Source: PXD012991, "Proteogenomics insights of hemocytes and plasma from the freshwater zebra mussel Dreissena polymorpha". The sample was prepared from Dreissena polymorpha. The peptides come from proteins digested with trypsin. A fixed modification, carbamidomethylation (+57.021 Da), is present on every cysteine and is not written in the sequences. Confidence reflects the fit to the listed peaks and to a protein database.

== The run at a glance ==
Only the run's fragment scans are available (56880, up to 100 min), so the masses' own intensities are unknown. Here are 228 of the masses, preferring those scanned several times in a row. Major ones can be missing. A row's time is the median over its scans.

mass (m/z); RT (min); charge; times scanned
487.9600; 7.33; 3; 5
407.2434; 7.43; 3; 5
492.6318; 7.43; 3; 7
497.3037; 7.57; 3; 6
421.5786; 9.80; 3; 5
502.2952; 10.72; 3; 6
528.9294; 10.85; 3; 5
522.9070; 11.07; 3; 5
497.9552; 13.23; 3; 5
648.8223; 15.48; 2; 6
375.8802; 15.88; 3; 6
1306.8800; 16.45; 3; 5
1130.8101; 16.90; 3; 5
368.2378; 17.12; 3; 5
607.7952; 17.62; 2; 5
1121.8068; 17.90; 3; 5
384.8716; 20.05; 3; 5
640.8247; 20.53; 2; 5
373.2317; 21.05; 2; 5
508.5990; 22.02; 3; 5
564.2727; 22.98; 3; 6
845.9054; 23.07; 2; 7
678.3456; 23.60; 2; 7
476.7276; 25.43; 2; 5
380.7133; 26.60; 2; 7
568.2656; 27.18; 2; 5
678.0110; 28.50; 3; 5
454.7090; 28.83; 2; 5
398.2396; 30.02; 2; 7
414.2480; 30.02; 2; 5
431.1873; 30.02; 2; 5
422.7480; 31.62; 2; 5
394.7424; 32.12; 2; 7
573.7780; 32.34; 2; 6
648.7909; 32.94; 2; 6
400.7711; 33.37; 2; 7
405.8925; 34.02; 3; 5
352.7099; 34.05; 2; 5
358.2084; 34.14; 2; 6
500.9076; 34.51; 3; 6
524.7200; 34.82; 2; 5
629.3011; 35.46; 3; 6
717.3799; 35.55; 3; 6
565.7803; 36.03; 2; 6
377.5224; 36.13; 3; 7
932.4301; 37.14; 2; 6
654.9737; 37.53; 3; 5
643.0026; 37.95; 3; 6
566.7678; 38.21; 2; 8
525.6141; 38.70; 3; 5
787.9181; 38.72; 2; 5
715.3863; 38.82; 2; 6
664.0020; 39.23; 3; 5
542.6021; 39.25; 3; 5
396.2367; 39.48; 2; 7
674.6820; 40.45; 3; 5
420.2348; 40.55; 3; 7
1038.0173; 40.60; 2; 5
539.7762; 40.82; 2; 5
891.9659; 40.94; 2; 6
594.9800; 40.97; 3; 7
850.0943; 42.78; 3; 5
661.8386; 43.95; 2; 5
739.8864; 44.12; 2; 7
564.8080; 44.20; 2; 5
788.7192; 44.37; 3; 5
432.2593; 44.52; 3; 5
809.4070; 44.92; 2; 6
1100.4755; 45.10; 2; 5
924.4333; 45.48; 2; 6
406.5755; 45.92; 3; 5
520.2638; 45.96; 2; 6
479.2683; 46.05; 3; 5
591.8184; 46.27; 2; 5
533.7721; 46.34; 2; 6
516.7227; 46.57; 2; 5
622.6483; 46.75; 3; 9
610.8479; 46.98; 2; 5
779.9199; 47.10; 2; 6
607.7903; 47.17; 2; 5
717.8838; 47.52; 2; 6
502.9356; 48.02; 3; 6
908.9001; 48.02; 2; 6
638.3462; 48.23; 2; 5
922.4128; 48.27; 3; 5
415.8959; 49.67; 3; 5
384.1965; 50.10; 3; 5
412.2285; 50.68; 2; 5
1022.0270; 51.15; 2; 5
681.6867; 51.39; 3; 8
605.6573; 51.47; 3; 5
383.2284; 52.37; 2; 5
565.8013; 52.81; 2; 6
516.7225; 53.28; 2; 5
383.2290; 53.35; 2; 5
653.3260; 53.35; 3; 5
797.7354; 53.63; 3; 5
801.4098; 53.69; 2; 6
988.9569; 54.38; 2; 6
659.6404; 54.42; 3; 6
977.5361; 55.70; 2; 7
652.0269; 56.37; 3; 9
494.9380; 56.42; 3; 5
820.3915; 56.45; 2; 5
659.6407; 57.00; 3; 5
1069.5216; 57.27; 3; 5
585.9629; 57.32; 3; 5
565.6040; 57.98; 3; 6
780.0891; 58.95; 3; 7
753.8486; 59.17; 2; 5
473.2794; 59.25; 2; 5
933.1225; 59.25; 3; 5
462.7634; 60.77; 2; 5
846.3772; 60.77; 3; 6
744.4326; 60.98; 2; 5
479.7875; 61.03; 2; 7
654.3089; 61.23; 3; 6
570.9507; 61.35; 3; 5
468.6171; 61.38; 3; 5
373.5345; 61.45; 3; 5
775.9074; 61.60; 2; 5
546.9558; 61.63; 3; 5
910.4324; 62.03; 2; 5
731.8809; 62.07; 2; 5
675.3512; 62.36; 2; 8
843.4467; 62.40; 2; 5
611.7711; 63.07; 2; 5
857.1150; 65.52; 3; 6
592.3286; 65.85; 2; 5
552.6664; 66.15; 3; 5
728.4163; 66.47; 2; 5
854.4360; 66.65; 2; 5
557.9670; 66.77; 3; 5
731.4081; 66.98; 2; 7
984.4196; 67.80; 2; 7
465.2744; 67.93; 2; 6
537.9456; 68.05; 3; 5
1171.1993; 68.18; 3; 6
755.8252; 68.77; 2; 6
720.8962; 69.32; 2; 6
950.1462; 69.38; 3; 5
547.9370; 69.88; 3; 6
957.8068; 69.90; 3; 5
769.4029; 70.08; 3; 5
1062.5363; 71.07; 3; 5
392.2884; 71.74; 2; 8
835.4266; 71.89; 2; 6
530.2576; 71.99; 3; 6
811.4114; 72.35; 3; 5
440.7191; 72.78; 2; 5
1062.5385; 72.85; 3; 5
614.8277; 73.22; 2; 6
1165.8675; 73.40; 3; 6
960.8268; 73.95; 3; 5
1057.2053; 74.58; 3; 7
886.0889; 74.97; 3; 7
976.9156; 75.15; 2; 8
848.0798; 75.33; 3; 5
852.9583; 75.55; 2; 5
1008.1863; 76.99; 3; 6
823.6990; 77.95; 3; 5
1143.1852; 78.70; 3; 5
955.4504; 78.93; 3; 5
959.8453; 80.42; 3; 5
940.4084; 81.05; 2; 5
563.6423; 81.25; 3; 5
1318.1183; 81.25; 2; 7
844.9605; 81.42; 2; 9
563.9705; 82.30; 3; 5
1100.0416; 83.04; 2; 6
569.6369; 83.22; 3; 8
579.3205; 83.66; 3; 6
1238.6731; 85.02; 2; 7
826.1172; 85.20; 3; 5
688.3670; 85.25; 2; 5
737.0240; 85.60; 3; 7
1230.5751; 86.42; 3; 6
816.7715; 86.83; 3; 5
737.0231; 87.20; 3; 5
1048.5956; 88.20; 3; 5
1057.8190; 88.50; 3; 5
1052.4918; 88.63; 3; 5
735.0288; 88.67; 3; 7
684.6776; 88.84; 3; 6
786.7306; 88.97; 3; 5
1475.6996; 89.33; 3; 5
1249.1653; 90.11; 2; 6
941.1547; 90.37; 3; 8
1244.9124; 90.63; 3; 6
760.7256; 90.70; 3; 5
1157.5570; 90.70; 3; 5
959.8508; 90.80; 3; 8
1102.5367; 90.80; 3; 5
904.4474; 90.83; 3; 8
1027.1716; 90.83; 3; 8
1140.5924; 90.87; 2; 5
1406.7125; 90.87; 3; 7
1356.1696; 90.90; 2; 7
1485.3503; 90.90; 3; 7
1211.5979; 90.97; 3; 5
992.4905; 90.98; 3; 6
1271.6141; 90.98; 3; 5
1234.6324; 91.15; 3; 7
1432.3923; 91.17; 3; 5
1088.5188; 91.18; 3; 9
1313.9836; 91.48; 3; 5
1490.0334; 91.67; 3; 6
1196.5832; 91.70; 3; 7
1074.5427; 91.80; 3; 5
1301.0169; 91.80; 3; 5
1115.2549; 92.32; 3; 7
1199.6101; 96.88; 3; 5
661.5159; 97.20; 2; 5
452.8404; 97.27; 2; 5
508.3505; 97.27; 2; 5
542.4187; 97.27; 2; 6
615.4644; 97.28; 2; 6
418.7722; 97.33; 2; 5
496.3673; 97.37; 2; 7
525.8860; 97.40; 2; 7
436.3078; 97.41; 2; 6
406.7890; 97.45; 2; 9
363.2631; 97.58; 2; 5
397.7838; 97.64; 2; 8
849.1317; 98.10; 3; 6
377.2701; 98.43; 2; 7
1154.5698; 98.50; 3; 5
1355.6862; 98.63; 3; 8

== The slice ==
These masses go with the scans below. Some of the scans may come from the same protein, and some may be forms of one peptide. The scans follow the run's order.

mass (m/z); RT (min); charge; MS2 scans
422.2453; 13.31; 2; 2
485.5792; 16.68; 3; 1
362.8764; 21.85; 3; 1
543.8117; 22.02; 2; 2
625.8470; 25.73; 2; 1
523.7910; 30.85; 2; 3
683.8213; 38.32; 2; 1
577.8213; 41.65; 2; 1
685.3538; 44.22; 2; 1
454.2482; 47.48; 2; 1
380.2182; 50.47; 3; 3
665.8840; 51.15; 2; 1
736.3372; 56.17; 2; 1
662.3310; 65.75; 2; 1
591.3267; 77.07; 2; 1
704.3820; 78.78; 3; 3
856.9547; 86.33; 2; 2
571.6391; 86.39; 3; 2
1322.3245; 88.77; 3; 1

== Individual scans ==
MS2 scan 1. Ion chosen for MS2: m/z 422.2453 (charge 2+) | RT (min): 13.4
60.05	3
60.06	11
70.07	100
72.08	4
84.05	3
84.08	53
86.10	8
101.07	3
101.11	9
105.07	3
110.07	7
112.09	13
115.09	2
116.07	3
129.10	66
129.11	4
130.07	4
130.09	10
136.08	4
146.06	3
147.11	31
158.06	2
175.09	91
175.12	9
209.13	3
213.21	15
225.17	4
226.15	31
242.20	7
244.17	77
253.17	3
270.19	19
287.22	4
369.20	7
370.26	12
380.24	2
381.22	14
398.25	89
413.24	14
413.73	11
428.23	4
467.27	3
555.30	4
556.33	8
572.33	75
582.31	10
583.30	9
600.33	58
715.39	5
Fragment annotation: no assignments
Suggested sequence: no reliable match

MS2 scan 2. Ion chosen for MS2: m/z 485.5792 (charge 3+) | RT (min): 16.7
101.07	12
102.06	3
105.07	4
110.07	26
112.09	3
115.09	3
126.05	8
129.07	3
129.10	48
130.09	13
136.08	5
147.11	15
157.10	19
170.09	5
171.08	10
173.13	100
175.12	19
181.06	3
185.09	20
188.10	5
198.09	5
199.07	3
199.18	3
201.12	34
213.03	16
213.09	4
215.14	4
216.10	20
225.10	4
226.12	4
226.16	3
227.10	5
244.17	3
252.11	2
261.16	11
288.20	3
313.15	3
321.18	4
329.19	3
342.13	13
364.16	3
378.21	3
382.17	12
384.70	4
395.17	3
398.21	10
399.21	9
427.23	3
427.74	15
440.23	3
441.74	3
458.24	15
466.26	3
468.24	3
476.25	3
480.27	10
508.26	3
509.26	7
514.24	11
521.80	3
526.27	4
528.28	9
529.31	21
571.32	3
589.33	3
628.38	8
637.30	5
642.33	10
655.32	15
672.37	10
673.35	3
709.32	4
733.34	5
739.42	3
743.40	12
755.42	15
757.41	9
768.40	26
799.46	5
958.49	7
Fragment annotation: y1 +K at 147.11, y3 +SS at 321.18, y4 +H at 458.24, y5 +I at 571.32, y6 +T at 672.37, y7 +A at 743.40, y9 +SQ at 958.49, y10++ +P at 528.28, b2 +QS at 216.10, b3 +P at 313.15, y1-H2O at 129.10, y1-NH3 at 130.09, y4-H2O at 440.23, y8-H2O++ at 427.23, y13-NH3++ at 655.32, b2-H2O at 198.09, b2-NH3 at 199.07, b4-H2O at 382.17, a1 at 101.07, a2 at 188.10, immonium H at 110.07
Suggested sequence: QSPSPSQATIHSSK [0.99]

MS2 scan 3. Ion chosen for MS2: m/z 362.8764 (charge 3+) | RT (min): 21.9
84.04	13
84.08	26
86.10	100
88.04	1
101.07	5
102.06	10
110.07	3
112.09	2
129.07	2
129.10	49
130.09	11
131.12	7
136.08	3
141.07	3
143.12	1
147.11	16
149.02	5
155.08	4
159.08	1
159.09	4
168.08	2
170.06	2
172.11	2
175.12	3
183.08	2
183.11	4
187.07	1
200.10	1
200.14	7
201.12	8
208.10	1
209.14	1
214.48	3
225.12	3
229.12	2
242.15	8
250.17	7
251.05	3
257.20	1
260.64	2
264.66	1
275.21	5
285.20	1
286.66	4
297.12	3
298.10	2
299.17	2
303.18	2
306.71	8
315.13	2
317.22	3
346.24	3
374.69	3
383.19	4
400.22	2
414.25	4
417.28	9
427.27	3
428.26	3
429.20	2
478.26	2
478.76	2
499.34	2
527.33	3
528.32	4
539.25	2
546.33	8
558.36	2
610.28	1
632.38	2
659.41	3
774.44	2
Fragment annotation: y1 +K at 147.11, y2 +K at 275.21, y3 +A at 346.24, y4 +A at 417.28, y4++ at 209.14, y5 +E at 546.33, y6 +I at 659.41, y7 +D at 774.44, b2 +IQ at 242.15, y1-H2O at 129.10, y1-NH3 at 130.09, y2-H2O at 257.20, y5-H2O at 528.32, y5-H2O++ at 264.66, y9-H2O++ at 478.26, y9-NH3++ at 478.76, b2-NH3 at 225.12, AD-CO internal at 159.08, QA-CO internal at 172.11, AD internal at 187.07, QA internal at 200.10, AK internal at 200.14, DI-CO internal at 201.12, DI internal at 229.12, QAD internal at 315.13, EAAK internal at 400.22, ADIE internal at 429.20, immonium E-H2O at 84.04, immonium K-NH3 at 84.08, immonium L/I at 86.10, immonium D at 88.04, immonium Q at 101.07, immonium E at 102.06
Suggested sequence: IQADIEAAKK [0.99]

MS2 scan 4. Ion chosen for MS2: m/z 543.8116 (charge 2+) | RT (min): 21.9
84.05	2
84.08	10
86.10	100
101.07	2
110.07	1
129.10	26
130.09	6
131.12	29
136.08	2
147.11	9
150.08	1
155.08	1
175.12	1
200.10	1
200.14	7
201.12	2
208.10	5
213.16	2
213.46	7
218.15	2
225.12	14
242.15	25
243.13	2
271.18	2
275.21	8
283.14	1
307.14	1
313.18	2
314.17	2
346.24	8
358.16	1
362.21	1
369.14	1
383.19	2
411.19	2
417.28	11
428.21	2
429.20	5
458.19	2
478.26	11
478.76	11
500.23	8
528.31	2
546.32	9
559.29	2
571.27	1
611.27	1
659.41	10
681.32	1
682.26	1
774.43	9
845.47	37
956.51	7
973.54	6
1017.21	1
Same neutral mass as scan 3, at another charge and at about the same time. Shared peaks include scan 3's b2, y1, y2, y3, y4, y5, y6 and y7.
Fragment annotation: y1 +K at 147.11, y2 +K at 275.21, y3 +A at 346.24, y4 +A at 417.28, y5 +E at 546.32, y6 +I at 659.41, y7 +D at 774.43, y8 +A at 845.47, y9 +Q at 973.54, b2 +IQ at 242.15, b3 +A at 313.18, b4 +D at 428.21, y1-H2O at 129.10, y1-NH3 at 130.09, y5-H2O at 528.31, y9-NH3 at 956.51, y9-H2O++ at 478.26, y9-NH3++ at 478.76, b2-NH3 at 225.12, b4-NH3 at 411.19, QA internal at 200.10, AK internal at 200.14, IE internal at 243.13, AAK internal at 271.18, IEA internal at 314.17, DIE internal at 358.16, ADIE internal at 429.20, immonium E-H2O at 84.05, immonium K-NH3 at 84.08, immonium L/I at 86.10, immonium Q at 101.07
Suggested sequence: IQADIEAAKK [0.99]

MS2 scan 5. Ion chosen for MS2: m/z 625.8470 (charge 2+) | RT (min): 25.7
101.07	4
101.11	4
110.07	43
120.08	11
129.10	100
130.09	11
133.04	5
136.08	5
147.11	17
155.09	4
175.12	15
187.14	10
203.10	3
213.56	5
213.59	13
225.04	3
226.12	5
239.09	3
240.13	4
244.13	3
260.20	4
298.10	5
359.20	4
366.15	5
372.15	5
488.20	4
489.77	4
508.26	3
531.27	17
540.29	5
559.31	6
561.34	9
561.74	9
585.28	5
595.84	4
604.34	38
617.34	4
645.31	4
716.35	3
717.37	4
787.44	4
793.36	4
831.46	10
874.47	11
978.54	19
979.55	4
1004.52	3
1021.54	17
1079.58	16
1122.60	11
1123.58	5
Fragment annotation: no assignments
Suggested sequence: unknown

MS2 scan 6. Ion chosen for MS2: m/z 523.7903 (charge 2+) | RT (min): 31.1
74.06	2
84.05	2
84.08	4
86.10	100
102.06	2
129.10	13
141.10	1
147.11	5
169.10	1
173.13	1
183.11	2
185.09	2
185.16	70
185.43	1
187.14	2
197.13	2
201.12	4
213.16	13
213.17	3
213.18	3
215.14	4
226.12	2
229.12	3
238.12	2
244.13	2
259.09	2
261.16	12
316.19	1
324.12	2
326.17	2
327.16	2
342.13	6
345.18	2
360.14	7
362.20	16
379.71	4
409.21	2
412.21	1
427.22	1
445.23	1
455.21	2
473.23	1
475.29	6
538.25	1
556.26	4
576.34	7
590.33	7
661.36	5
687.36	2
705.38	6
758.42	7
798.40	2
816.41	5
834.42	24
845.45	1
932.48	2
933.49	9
Fragment annotation: y1 +K at 147.11, y2 +N at 261.16, y3 +T at 362.20, y4 +L at 475.29, y5 +T at 576.34, y6 +E at 705.38, y7 +E at 834.42, y8 +V at 933.49, b2 +IV at 213.16, y1-H2O at 129.10, y2-NH3 at 244.13, y3-NH3 at 345.18, y6-H2O at 687.36, y7-H2O at 816.41, a2 at 185.16, TL-CO internal at 187.14, TL-H2O internal at 197.13, VE-CO internal at 201.12, TL internal at 215.14, VE internal at 229.12, EE internal at 259.09, TLT internal at 316.19, EET-H2O internal at 342.13, EET internal at 360.14, immonium T at 74.06, immonium E-H2O at 84.05, immonium K-NH3 at 84.08, immonium L/I at 86.10, immonium E at 102.06
Suggested sequence: IVEETLTNK [0.99]

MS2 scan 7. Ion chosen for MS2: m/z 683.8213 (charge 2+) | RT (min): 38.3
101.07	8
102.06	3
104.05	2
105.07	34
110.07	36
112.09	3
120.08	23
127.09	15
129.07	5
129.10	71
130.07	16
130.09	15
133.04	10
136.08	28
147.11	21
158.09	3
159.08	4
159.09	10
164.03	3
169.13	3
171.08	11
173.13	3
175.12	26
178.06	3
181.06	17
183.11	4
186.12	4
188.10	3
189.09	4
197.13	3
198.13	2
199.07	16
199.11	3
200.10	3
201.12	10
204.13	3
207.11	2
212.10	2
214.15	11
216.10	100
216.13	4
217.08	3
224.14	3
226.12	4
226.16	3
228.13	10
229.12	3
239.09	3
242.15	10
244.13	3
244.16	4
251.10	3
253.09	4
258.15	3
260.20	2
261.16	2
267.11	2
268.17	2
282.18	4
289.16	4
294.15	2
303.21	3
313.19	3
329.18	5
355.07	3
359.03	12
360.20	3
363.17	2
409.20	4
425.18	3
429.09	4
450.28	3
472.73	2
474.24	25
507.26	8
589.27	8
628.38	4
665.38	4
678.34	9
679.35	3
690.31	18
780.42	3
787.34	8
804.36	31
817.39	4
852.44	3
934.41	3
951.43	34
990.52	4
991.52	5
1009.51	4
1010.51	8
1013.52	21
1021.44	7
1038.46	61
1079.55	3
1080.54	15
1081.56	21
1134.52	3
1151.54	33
Fragment annotation: y1 +R at 175.12, y3 +GG at 289.16, y4 +A at 360.20, y5 +N at 474.24, y6 +D at 589.27, y7 +T at 690.31, y8 +N at 804.36, y9 +F at 951.43, y10 +S at 1038.46, y11 +L at 1151.54, b2 +SQ at 216.10, b3 +L at 329.18, y1-NH3 at 158.09, y8-NH3 at 787.34, y9-NH3 at 934.41, y10-NH3 at 1021.44, y11-NH3 at 1134.52, b2-NH3 at 199.07, a2 at 188.10, AG internal at 129.07, LS-CO internal at 173.13, LS-H2O internal at 183.11, TD-CO internal at 189.09, LS internal at 201.12, QL-CO internal at 214.15, TD internal at 217.08, QL internal at 242.15, FNT internal at 363.17, immonium Q at 101.07, immonium R-NH3 at 112.09, immonium F at 120.08
Suggested sequence: SQLSFNTDNAGGR [0.99]

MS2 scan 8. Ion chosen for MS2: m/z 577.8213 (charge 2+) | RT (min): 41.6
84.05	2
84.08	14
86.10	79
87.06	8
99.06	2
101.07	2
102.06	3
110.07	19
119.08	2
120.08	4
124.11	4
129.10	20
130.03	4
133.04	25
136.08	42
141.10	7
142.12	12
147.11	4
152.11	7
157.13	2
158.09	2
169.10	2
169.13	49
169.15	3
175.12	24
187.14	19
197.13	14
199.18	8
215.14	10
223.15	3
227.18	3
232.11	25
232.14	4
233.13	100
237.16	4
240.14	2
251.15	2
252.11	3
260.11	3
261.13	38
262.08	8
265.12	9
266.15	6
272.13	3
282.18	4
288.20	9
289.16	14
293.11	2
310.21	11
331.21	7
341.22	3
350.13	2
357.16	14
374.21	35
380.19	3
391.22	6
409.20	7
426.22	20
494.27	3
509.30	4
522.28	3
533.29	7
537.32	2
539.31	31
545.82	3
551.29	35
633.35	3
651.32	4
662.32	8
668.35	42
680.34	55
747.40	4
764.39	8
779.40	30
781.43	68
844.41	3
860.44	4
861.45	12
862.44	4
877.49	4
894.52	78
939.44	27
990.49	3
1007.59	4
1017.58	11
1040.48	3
Fragment annotation: y1 +R at 175.12, y2 +N at 289.16, y3 +H at 426.22, y4 +I at 539.31, y5 +E at 668.35, y6 +L at 781.43, y6++ at 391.22, y7 +L at 894.52, y8 +I at 1007.59, b2 +M[Oxidation]I at 261.13, b3 +L at 374.21, y1-NH3 at 158.09, y2-NH3 at 272.13, y3-NH3 at 409.20, y4-NH3 at 522.28, y5-NH3 at 651.32, y7-NH3 at 877.49, b2-CH4SO at 197.13, b3-CH4SO at 310.21, a2 at 233.13, precursor-CH4SO++ at 545.82, IL-CO internal at 199.18, IH-CO internal at 223.15, IL internal at 227.18, IH internal at 251.15, HN internal at 252.11, EIH internal at 380.19, immonium E-H2O at 84.05, immonium L/I at 86.10, immonium N at 87.06, immonium E at 102.06, immonium H at 110.07
Suggested sequence: M[Oxidation]ILLEIHNR [0.99]

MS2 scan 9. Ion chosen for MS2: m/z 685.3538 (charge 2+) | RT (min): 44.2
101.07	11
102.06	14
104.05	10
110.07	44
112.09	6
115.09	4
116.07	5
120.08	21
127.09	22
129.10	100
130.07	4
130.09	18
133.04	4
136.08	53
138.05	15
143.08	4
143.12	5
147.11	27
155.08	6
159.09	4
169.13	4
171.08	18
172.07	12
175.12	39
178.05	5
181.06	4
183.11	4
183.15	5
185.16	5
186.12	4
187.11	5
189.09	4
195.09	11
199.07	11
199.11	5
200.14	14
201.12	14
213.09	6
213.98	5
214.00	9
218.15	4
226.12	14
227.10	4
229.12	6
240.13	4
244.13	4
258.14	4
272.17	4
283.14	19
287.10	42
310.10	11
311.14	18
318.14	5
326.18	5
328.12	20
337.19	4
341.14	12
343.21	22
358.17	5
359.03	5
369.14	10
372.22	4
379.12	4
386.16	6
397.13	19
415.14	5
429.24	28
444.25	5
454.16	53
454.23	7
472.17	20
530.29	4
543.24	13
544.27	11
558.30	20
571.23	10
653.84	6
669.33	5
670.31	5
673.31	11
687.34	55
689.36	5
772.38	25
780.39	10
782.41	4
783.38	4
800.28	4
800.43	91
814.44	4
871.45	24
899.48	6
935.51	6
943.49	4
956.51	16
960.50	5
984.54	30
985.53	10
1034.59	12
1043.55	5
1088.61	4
Fragment annotation: y1 +K at 147.11, y3 +PQ at 372.22, y4 +G at 429.24, y5 +D at 544.27, y6 +E at 673.31, y7 +V at 772.38, y8 +V at 871.45, y9 +L at 984.54, b2 +GN at 172.07, b3 +D at 287.10, b4 +V at 386.16, y1-H2O at 129.10, y1-NH3 at 130.09, y2-NH3 at 258.14, b4-NH3 at 369.14, a4 at 358.17, immonium Q at 101.07, immonium E at 102.06
Suggested sequence: GNDVLVVEDGPQK [0.99]

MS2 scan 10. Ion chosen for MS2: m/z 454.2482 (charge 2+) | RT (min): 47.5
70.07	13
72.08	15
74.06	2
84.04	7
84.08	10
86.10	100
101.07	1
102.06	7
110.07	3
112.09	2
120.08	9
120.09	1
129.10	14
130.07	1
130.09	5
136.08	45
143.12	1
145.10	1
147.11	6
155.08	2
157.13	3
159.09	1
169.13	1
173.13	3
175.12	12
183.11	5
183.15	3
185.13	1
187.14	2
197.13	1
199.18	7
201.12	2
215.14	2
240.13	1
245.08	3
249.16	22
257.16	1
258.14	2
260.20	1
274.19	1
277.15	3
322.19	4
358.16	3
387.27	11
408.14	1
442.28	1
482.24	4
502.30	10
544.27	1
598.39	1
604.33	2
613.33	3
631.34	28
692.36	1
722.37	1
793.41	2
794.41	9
Fragment annotation: y1 +K at 147.11, y2 +I at 260.20, y5 +GQG at 502.30, y6 +E at 631.34, b2 +YL at 277.15, y1-H2O at 129.10, y1-NH3 at 130.09, y6-H2O at 613.33, a2 at 249.16, immonium E-H2O at 84.04, immonium K-NH3 at 84.08, immonium L/I at 86.10, immonium Q at 101.07, immonium E at 102.06, immonium Y at 136.08
Suggested sequence: YLEGQGIK [0.45]; or anything else [0.55]

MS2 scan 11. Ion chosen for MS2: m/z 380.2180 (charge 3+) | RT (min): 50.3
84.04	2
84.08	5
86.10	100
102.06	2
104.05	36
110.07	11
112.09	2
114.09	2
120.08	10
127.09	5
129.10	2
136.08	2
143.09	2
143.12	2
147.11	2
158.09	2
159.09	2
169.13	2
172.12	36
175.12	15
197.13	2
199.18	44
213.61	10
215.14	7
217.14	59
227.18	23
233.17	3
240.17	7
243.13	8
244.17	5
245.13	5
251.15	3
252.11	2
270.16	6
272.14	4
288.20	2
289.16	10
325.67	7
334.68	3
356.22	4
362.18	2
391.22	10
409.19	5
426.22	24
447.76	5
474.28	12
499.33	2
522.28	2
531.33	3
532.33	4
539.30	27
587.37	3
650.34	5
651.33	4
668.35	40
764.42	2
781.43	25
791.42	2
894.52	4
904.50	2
Against scan 8, this peptide measures about 16.00 Da lighter. Shared peaks include scan 8's y1, y2, y3, y4, y5, y6, y6++ and y7. Moved by the same mass: scan 8's b2 to 245.13.
Fragment annotation: y1 +R at 175.12, y2 +N at 289.16, y3 +H at 426.22, y3++ at 213.61, y4 +I at 539.30, y4++ at 270.16, y5 +E at 668.35, y5++ at 334.68, y6 +L at 781.43, y6++ at 391.22, y7 +L at 894.52, y7++ at 447.76, b2 +MI at 245.13, y1-NH3 at 158.09, y2-NH3 at 272.14, y3-NH3 at 409.19, y4-NH3 at 522.28, y5-H2O at 650.34, y5-H2O++ at 325.67, a2 at 217.14, IL-CO internal at 199.18, LE-CO internal at 215.14, IL internal at 227.18, LE internal at 243.13, IH internal at 251.15, HN internal at 252.11, LLE internal at 356.22, immonium E-H2O at 84.04, immonium L/I at 86.10, immonium E at 102.06, immonium M at 104.05, immonium H at 110.07, immonium R-NH3 at 112.09
Suggested sequence: MILLEIHNR [0.99]

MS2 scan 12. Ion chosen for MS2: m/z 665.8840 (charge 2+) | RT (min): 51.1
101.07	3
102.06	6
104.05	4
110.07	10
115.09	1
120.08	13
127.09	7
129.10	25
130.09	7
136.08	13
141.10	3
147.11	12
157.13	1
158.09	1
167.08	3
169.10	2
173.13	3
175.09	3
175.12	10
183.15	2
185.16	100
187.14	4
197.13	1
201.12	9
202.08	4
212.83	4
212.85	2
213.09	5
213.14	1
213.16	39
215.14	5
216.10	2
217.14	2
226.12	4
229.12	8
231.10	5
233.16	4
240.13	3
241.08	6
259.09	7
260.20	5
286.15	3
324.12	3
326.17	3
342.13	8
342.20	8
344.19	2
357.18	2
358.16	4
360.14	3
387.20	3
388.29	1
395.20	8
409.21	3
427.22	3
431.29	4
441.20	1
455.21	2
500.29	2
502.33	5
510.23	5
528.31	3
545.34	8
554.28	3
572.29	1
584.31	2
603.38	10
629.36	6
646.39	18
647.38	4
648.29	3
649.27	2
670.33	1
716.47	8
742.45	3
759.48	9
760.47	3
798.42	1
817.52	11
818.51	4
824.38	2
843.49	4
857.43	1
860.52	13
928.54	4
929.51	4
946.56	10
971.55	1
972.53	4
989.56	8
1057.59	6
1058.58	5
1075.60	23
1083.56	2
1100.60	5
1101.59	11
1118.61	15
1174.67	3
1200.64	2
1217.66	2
Against scan 6, this peptide measures about 284.19 Da heavier. Shared peaks include scan 6's b2 and y1. Shifted by that mass: scan 6's y2 to 545.34 (y4 here), y3 to 646.39 (y5 here), y4 to 759.48 (y6 here), y5 to 860.52 (y7 here), y6 to 989.56 (y8 here).
Fragment annotation: y1 +K at 147.11, y2 +I at 260.20, y3 +K[Carbamyl] at 431.29, y4 +N at 545.34, y5 +T at 646.39, y6 +L at 759.48, y7 +T at 860.52, y8 +E at 989.56, y9 +E at 1118.61, y10 +V at 1217.66, b2 +IV at 213.16, b3 +E at 342.20, b5 +ET at 572.29, y1-H2O at 129.10, y1-NH3 at 130.09, y4-NH3 at 528.31, y5-NH3 at 629.36, y6-NH3 at 742.45, y7-NH3 at 843.49, y8-H2O at 971.55, y8-NH3 at 972.53, y9-H2O at 1100.60, y9-NH3 at 1101.59, y10-NH3 at 1200.64, b5-H2O at 554.28, a2 at 185.16, TL-CO internal at 187.14, TL-H2O internal at 197.13, VE-CO internal at 201.12, ET-H2O internal at 213.09, TL internal at 215.14, TN internal at 216.10, VE internal at 229.12, ET internal at 231.10, EE-H2O internal at 241.08, EE internal at 259.09, NK[Carbamyl] internal at 286.15, EET-H2O internal at 342.13, VEE internal at 358.16, EET internal at 360.14, TNK[Carbamyl] internal at 387.20, LTNK[Carbamyl] internal at 500.29, immonium E at 102.06
Suggested sequence: IVEETLTNK[Carbamyl]IK [0.90]

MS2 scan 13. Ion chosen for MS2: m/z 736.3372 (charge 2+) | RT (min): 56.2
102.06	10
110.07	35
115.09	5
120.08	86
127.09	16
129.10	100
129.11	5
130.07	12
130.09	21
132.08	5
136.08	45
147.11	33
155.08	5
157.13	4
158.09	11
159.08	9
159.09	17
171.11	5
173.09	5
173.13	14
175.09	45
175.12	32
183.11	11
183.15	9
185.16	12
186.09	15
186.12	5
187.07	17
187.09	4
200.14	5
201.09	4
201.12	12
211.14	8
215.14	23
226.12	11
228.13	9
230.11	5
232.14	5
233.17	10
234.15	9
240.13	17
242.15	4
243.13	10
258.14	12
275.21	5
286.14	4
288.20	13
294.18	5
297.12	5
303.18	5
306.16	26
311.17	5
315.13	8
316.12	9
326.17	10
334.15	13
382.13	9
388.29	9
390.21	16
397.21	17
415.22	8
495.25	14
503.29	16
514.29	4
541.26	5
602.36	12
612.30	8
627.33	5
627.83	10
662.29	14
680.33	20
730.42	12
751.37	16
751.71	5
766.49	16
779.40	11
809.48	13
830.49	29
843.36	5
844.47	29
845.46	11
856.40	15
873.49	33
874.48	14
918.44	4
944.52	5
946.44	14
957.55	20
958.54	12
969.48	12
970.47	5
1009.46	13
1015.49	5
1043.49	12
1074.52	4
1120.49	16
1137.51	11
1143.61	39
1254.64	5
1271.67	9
Fragment annotation: y1 +K at 147.11, y2 +S at 234.15, y5 +GGF at 495.25, y7 +GQ at 680.33, y8 +V at 779.40, y8++ at 390.21, y10 +DD at 1009.46, y11 +Q at 1137.51, y12++ +W at 662.29, b2 +FW at 334.15, y1-H2O at 129.10, y1-NH3 at 130.09, y11-NH3 at 1120.49, a2 at 306.16, immonium F at 120.08, immonium W at 159.09
Suggested sequence: FWQDDVGQGGFSK selected as M+1 [0.90]

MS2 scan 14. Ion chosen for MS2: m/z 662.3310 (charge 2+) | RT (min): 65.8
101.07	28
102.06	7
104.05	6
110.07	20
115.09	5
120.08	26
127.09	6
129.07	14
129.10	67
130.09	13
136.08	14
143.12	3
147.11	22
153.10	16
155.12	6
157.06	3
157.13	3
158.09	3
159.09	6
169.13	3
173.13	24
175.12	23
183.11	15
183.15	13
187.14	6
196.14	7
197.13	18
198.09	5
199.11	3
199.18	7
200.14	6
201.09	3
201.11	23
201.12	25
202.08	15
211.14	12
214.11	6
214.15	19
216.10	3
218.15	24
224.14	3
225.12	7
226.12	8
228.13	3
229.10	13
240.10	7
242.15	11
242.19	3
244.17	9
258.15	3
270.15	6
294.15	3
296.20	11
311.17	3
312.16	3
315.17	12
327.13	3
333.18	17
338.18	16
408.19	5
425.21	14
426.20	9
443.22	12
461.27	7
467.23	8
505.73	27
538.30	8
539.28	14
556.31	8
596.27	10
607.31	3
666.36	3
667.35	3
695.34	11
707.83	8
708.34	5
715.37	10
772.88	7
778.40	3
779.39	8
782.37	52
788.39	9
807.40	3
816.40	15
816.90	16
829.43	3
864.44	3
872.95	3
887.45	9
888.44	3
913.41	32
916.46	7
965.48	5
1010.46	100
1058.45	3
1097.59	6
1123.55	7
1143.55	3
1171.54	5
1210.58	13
Fragment annotation: y1 +R at 175.12, y2 +Y at 338.18, y3 +E at 467.23, y4 +E at 596.27, y5 +V at 695.34, y6 +S at 782.37, y7 +M at 913.41, y8 +P at 1010.46, y8++ at 505.73, y9 +L at 1123.55, y10 +S at 1210.58, b2 +IS at 201.12, y1-NH3 at 158.09, b2-H2O at 183.11, b3-H2O at 296.20, a2 at 173.13, immonium E at 102.06, immonium M at 104.05, immonium Y at 136.08
Suggested sequence: ISLPMSVEEYR [0.90]

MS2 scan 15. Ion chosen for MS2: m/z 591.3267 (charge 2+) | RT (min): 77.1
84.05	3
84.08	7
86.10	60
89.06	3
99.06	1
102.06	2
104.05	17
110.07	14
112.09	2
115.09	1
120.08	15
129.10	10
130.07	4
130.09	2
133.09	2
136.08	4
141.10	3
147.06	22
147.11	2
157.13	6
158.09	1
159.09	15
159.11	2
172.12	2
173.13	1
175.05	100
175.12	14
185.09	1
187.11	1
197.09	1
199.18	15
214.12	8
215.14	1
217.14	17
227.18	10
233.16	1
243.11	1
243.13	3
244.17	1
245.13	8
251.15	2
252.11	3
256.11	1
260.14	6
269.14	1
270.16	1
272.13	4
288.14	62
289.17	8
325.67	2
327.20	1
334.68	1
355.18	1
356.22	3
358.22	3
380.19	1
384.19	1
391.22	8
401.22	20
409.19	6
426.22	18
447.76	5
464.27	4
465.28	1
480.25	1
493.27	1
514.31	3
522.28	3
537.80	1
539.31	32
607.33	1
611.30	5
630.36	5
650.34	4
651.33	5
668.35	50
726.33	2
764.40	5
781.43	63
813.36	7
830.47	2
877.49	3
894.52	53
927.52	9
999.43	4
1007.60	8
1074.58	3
Against scan 11, this peptide measures about 43.01 Da heavier. The peaks in common include scan 11's y4, y4++, y5, y5++, y6, y6++, y7 and y7++. Moved by the same mass: that scan's b2 to 288.14.
Fragment annotation: y1 +R at 175.12, y3 +HN at 426.22, y4 +I at 539.31, y4++ at 270.16, y5 +E at 668.35, y5++ at 334.68, y6 +L at 781.43, y6++ at 391.22, y7 +L at 894.52, y7++ at 447.76, y8 +I at 1007.60, b1 +[Carbamyl]-M at 175.05, b2 +I at 288.14, b3 +L at 401.22, b4 +L at 514.31, y1-NH3 at 158.09, y2-NH3 at 272.13, y3-NH3 at 409.19, y4-NH3 at 522.28, y5-H2O at 650.34, y5-H2O++ at 325.67, y6-NH3 at 764.40, y7-NH3 at 877.49, a1 at 147.06, a2 at 260.14, IL-CO internal at 199.18, LE-CO internal at 215.14, IL internal at 227.18, LE internal at 243.13, IH internal at 251.15, HN internal at 252.11, LLE internal at 356.22, EIH internal at 380.19, LEIH internal at 493.27, immonium E-H2O at 84.05, immonium L/I at 86.10, immonium E at 102.06, immonium M at 104.05, immonium H at 110.07, immonium R-NH3 at 112.09
Suggested sequence: [Carbamyl]-MILLEIHNR [0.90]

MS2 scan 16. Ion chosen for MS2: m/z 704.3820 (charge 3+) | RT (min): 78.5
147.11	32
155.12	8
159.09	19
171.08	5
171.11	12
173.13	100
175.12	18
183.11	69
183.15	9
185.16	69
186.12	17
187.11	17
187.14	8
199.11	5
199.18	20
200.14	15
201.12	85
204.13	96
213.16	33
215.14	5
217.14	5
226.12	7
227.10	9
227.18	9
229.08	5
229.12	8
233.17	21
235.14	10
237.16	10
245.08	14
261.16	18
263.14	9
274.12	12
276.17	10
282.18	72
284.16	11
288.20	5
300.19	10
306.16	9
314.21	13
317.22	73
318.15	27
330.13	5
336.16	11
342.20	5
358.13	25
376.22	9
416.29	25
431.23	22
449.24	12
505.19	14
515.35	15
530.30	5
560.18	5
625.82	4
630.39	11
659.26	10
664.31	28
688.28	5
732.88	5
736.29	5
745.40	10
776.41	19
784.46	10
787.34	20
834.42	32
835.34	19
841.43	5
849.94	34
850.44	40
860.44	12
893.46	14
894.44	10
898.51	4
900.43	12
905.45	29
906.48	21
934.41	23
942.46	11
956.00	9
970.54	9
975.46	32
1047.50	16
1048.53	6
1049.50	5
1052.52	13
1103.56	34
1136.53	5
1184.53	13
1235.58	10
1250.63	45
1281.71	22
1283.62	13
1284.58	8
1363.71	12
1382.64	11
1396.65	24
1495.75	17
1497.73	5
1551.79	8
Fragment annotation: y1 +K at 147.11, y2 +G at 204.13, y3 +I at 317.22, y4 +V at 416.29, y5 +V at 515.35, y6 +D at 630.39, y7 +D at 745.40, y8 +D at 860.44, y9 +D at 975.46, y10 +K at 1103.56, y11 +F at 1250.63, y11++ at 625.82, y12 +I at 1363.71, y13++ +T at 732.88, y14 +S at 1551.79, y14++ at 776.41, y15++ +F at 849.94, y16++ +I at 906.48, y17++ +V at 956.00, b2 +VT at 201.12, b3 +V at 300.19, y2-H2O at 186.12, y2-NH3 at 187.11, y15-NH3++ at 841.43, b2-H2O at 183.11, b3-H2O at 282.18, a2 at 173.13, IG internal at 171.11, VI-CO internal at 185.16, TI-CO internal at 187.14, VI internal at 213.16, TI internal at 215.14, IF-CO internal at 233.17, IF internal at 261.16, FK internal at 276.17, TVI internal at 314.21, FST-H2O internal at 318.15, DDV internal at 330.13, FST internal at 336.16, IFST internal at 449.24, y15++ M+1 at 850.44
Suggested sequence: VTVIFSTIFKDDDDVVIGK [0.99]

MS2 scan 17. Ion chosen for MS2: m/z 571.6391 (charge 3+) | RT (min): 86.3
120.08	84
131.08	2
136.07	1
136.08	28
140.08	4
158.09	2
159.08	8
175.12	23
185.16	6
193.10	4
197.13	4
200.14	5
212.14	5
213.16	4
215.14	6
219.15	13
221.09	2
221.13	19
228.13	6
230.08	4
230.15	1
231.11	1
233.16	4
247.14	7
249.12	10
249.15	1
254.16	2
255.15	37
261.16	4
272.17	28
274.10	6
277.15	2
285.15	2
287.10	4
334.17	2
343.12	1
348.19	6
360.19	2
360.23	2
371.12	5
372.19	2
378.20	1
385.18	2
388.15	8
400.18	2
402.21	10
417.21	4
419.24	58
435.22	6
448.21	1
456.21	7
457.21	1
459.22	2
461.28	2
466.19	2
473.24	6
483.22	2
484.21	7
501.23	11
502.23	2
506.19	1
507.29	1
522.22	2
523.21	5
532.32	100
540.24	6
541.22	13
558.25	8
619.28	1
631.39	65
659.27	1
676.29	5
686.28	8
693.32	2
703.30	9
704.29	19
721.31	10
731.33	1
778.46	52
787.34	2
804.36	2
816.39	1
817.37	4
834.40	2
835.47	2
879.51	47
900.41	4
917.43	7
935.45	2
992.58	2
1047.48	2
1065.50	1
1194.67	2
Fragment annotation: y1 +R at 175.12, y2 +P at 272.17, y3 +F at 419.24, y4 +L at 532.32, y5 +V at 631.39, y6 +F at 778.46, y7 +T at 879.51, y8 +I at 992.58, b2 +TG at 159.08, b3 +D at 274.10, b4 +N at 388.15, b5 +I at 501.23, b6 +G at 558.25, b7 +Y at 721.31, b8 +I at 834.40, b9 +T at 935.45, y1-NH3 at 158.09, y2-H2O at 254.16, y2-NH3 at 255.15, y3-NH3 at 402.21, y10-H2O at 1194.67, b4-NH3 at 371.12, b5-H2O at 483.22, b5-NH3 at 484.21, b6-H2O at 540.24, b6-NH3 at 541.22, b7-H2O at 703.30, b7-NH3 at 704.29, b8-H2O at 816.39, b8-NH3 at 817.37, b9-H2O at 917.43, a2 at 131.08, a5 at 473.24, a7 at 693.32, VL-CO internal at 185.16, GY-CO internal at 193.10, IT-H2O internal at 197.13, NI-CO internal at 200.14, VL internal at 213.16, IT internal at 215.14, FV-CO internal at 219.15, GY internal at 221.09, TF-CO internal at 221.13, NI internal at 228.13, DN internal at 230.08, TF-H2O internal at 231.11, LF-CO internal at 233.16, FV internal at 247.14, TF internal at 249.12, LF internal at 261.16, YI internal at 277.15, NIG internal at 285.15, GDN internal at 287.10, IGY internal at 334.17, TFV internal at 348.19, FVL internal at 360.23, YIT internal at 378.20, GDNI internal at 400.18, GYIT internal at 435.22, ITFV internal at 461.28, immonium F at 120.08, immonium Y at 136.08
Suggested sequence: TGDNIGYITFVLFPR [0.99]

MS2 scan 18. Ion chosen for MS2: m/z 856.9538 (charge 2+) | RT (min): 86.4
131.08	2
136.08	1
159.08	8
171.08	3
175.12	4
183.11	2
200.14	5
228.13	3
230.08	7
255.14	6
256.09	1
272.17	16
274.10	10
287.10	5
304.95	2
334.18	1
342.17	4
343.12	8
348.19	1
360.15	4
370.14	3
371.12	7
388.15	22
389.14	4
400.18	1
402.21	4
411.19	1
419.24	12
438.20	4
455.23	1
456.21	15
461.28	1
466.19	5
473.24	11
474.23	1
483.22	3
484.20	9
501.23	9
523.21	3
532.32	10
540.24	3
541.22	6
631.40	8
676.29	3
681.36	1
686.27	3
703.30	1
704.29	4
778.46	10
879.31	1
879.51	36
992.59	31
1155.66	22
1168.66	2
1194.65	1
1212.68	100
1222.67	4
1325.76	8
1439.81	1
Same neutral mass as scan 17, at another charge and at about the same time. The peaks in common include that scan's y1, y2, y3, y4, y5, y6, y7 and y8.
Fragment annotation: y1 +R at 175.12, y2 +P at 272.17, y3 +F at 419.24, y4 +L at 532.32, y5 +V at 631.40, y6 +F at 778.46, y7 +T at 879.51, y8 +I at 992.59, y9 +Y at 1155.66, y10 +G at 1212.68, y11 +I at 1325.76, y12 +N at 1439.81, b2 +TG at 159.08, b3 +D at 274.10, b4 +N at 388.15, b5 +I at 501.23, y2-NH3 at 255.14, y3-NH3 at 402.21, b3-H2O at 256.09, b4-H2O at 370.14, b4-NH3 at 371.12, b5-H2O at 483.22, b5-NH3 at 484.20, b6-H2O at 540.24, b6-NH3 at 541.22, b7-H2O at 703.30, b7-NH3 at 704.29, a2 at 131.08, a4 at 360.15, a5 at 473.24, NI-CO internal at 200.14, NI internal at 228.13, DN internal at 230.08, GDN internal at 287.10, IGY internal at 334.18, TFV internal at 348.19, GDNI internal at 400.18, ITFV internal at 461.28, immonium Y at 136.08
Suggested sequence: TGDNIGYITFVLFPR [0.99]

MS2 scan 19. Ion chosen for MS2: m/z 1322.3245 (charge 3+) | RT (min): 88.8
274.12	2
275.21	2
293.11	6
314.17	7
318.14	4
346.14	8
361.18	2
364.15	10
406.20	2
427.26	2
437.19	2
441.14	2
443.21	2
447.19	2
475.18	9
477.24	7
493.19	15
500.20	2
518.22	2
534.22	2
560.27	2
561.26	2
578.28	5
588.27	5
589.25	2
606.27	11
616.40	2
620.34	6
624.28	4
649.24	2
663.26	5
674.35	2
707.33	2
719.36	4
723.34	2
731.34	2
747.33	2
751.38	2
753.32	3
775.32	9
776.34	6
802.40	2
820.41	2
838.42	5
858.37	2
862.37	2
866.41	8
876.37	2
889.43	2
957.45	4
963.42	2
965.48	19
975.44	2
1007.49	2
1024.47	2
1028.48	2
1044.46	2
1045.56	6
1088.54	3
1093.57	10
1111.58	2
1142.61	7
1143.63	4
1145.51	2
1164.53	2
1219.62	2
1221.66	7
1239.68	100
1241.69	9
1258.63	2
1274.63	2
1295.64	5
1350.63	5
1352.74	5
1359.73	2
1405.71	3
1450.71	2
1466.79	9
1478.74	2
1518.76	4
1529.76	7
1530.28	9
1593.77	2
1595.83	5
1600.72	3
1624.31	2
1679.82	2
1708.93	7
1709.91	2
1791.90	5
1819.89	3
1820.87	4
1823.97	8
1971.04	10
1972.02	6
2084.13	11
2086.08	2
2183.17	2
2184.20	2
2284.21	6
Fragment annotation: y2 +KK at 275.21, y5 +ELV at 616.40, y8 +NWE at 1045.56, y9 +P at 1142.61, y10 +P at 1239.68, y10++ at 620.34, y11 +I at 1352.74, y12 +N at 1466.79, y13 +E at 1595.83, y14 +L at 1708.93, y15 +D at 1823.97, y16 +F at 1971.04, y17 +L at 2084.13, y18 +V at 2183.17, y19 +T at 2284.21, y26++ at 1529.76, b2 +EY at 293.11, b3 +A at 364.15, b4 +E at 493.19, b5 +I at 606.27, b6 +L at 719.36, b7 +T at 820.41, y10-H2O at 1221.66, b3-H2O at 346.14, b4-H2O at 475.18, b5-H2O at 588.27, b7-H2O at 802.40, b8-H2O at 889.43, a5 at 578.28, AEI internal at 314.17, AEIL internal at 427.26, YAEI internal at 477.24, PPNWE internal at 624.28, PPNWEE internal at 753.32
Suggested sequence: EYAEILTSPEDGYNVTVLFDLENIPPNWEELVKK [0.99]

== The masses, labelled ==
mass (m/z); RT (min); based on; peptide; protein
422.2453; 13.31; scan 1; unknown; -
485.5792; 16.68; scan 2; QSPSPSQATIHSSK; DDHD domain-containing protein (A0A9D4NDG2)
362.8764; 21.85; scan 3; IQADIEAAKK; Arp2/3 complex 34 kDa subunit (A0A9D4C9Z3)
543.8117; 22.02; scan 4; IQADIEAAKK; Arp2/3 complex 34 kDa subunit (A0A9D4C9Z3)
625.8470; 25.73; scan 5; unknown; -
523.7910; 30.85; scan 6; IVEETLTNK; Arp2/3 complex 34 kDa subunit (A0A9D4C9Z3)
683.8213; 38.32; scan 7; SQLSFNTDNAGGR; DDHD domain-containing protein (A0A9D4NDG2)
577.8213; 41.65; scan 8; M[Oxidation]ILLEIHNR; Arp2/3 complex 34 kDa subunit (A0A9D4C9Z3)
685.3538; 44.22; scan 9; GNDVLVVEDGPQK; DDHD domain-containing protein (A0A9D4NDG2)
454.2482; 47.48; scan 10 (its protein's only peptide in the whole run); YLEGQGIK (only a guess); non-specific serine/threonine protein kinase (A0A9D4JJW0), if the peptide is right (rests on one peptide)
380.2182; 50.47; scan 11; MILLEIHNR; Arp2/3 complex 34 kDa subunit (A0A9D4C9Z3)
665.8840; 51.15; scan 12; IVEETLTNK[Carbamyl]IK; Arp2/3 complex 34 kDa subunit (A0A9D4C9Z3)
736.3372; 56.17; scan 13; FWQDDVGQGGFSK selected as M+1; Amine oxidase domain-containing protein (A0A9D4MCL2)
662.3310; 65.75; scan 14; ISLPMSVEEYR; DDHD domain-containing protein (A0A9D4NDG2)
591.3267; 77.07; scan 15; [Carbamyl]-MILLEIHNR; Arp2/3 complex 34 kDa subunit (A0A9D4C9Z3)
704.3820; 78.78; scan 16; VTVIFSTIFKDDDDVVIGK; Arp2/3 complex 34 kDa subunit (A0A9D4C9Z3)
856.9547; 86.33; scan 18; TGDNIGYITFVLFPR; Arp2/3 complex 34 kDa subunit (A0A9D4C9Z3)
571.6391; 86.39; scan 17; TGDNIGYITFVLFPR; Arp2/3 complex 34 kDa subunit (A0A9D4C9Z3)
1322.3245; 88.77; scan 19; EYAEILTSPEDGYNVTVLFDLENIPPNWEELVKK; Arp2/3 complex 34 kDa subunit (A0A9D4C9Z3)

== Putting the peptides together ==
- Scans 2, 7, 9 and 14: 4 peptides of DDHD domain-containing protein (DPMN_015769, A0A9D4NDG2). These scans cover residues 8-18, 326-339, 431-443 and 1046-1058 of its 1393 residues.
- Scans 3, 4, 6, 8, 11, 12, 15, 16, 17, 18 and 19: 7 peptides of Arp2/3 complex 34 kDa subunit (DPMN_062582, A0A9D4C9Z3). These scans cover residues 1-20, 79-112, 131-140, 170-188 and 225-239 of its 308 residues.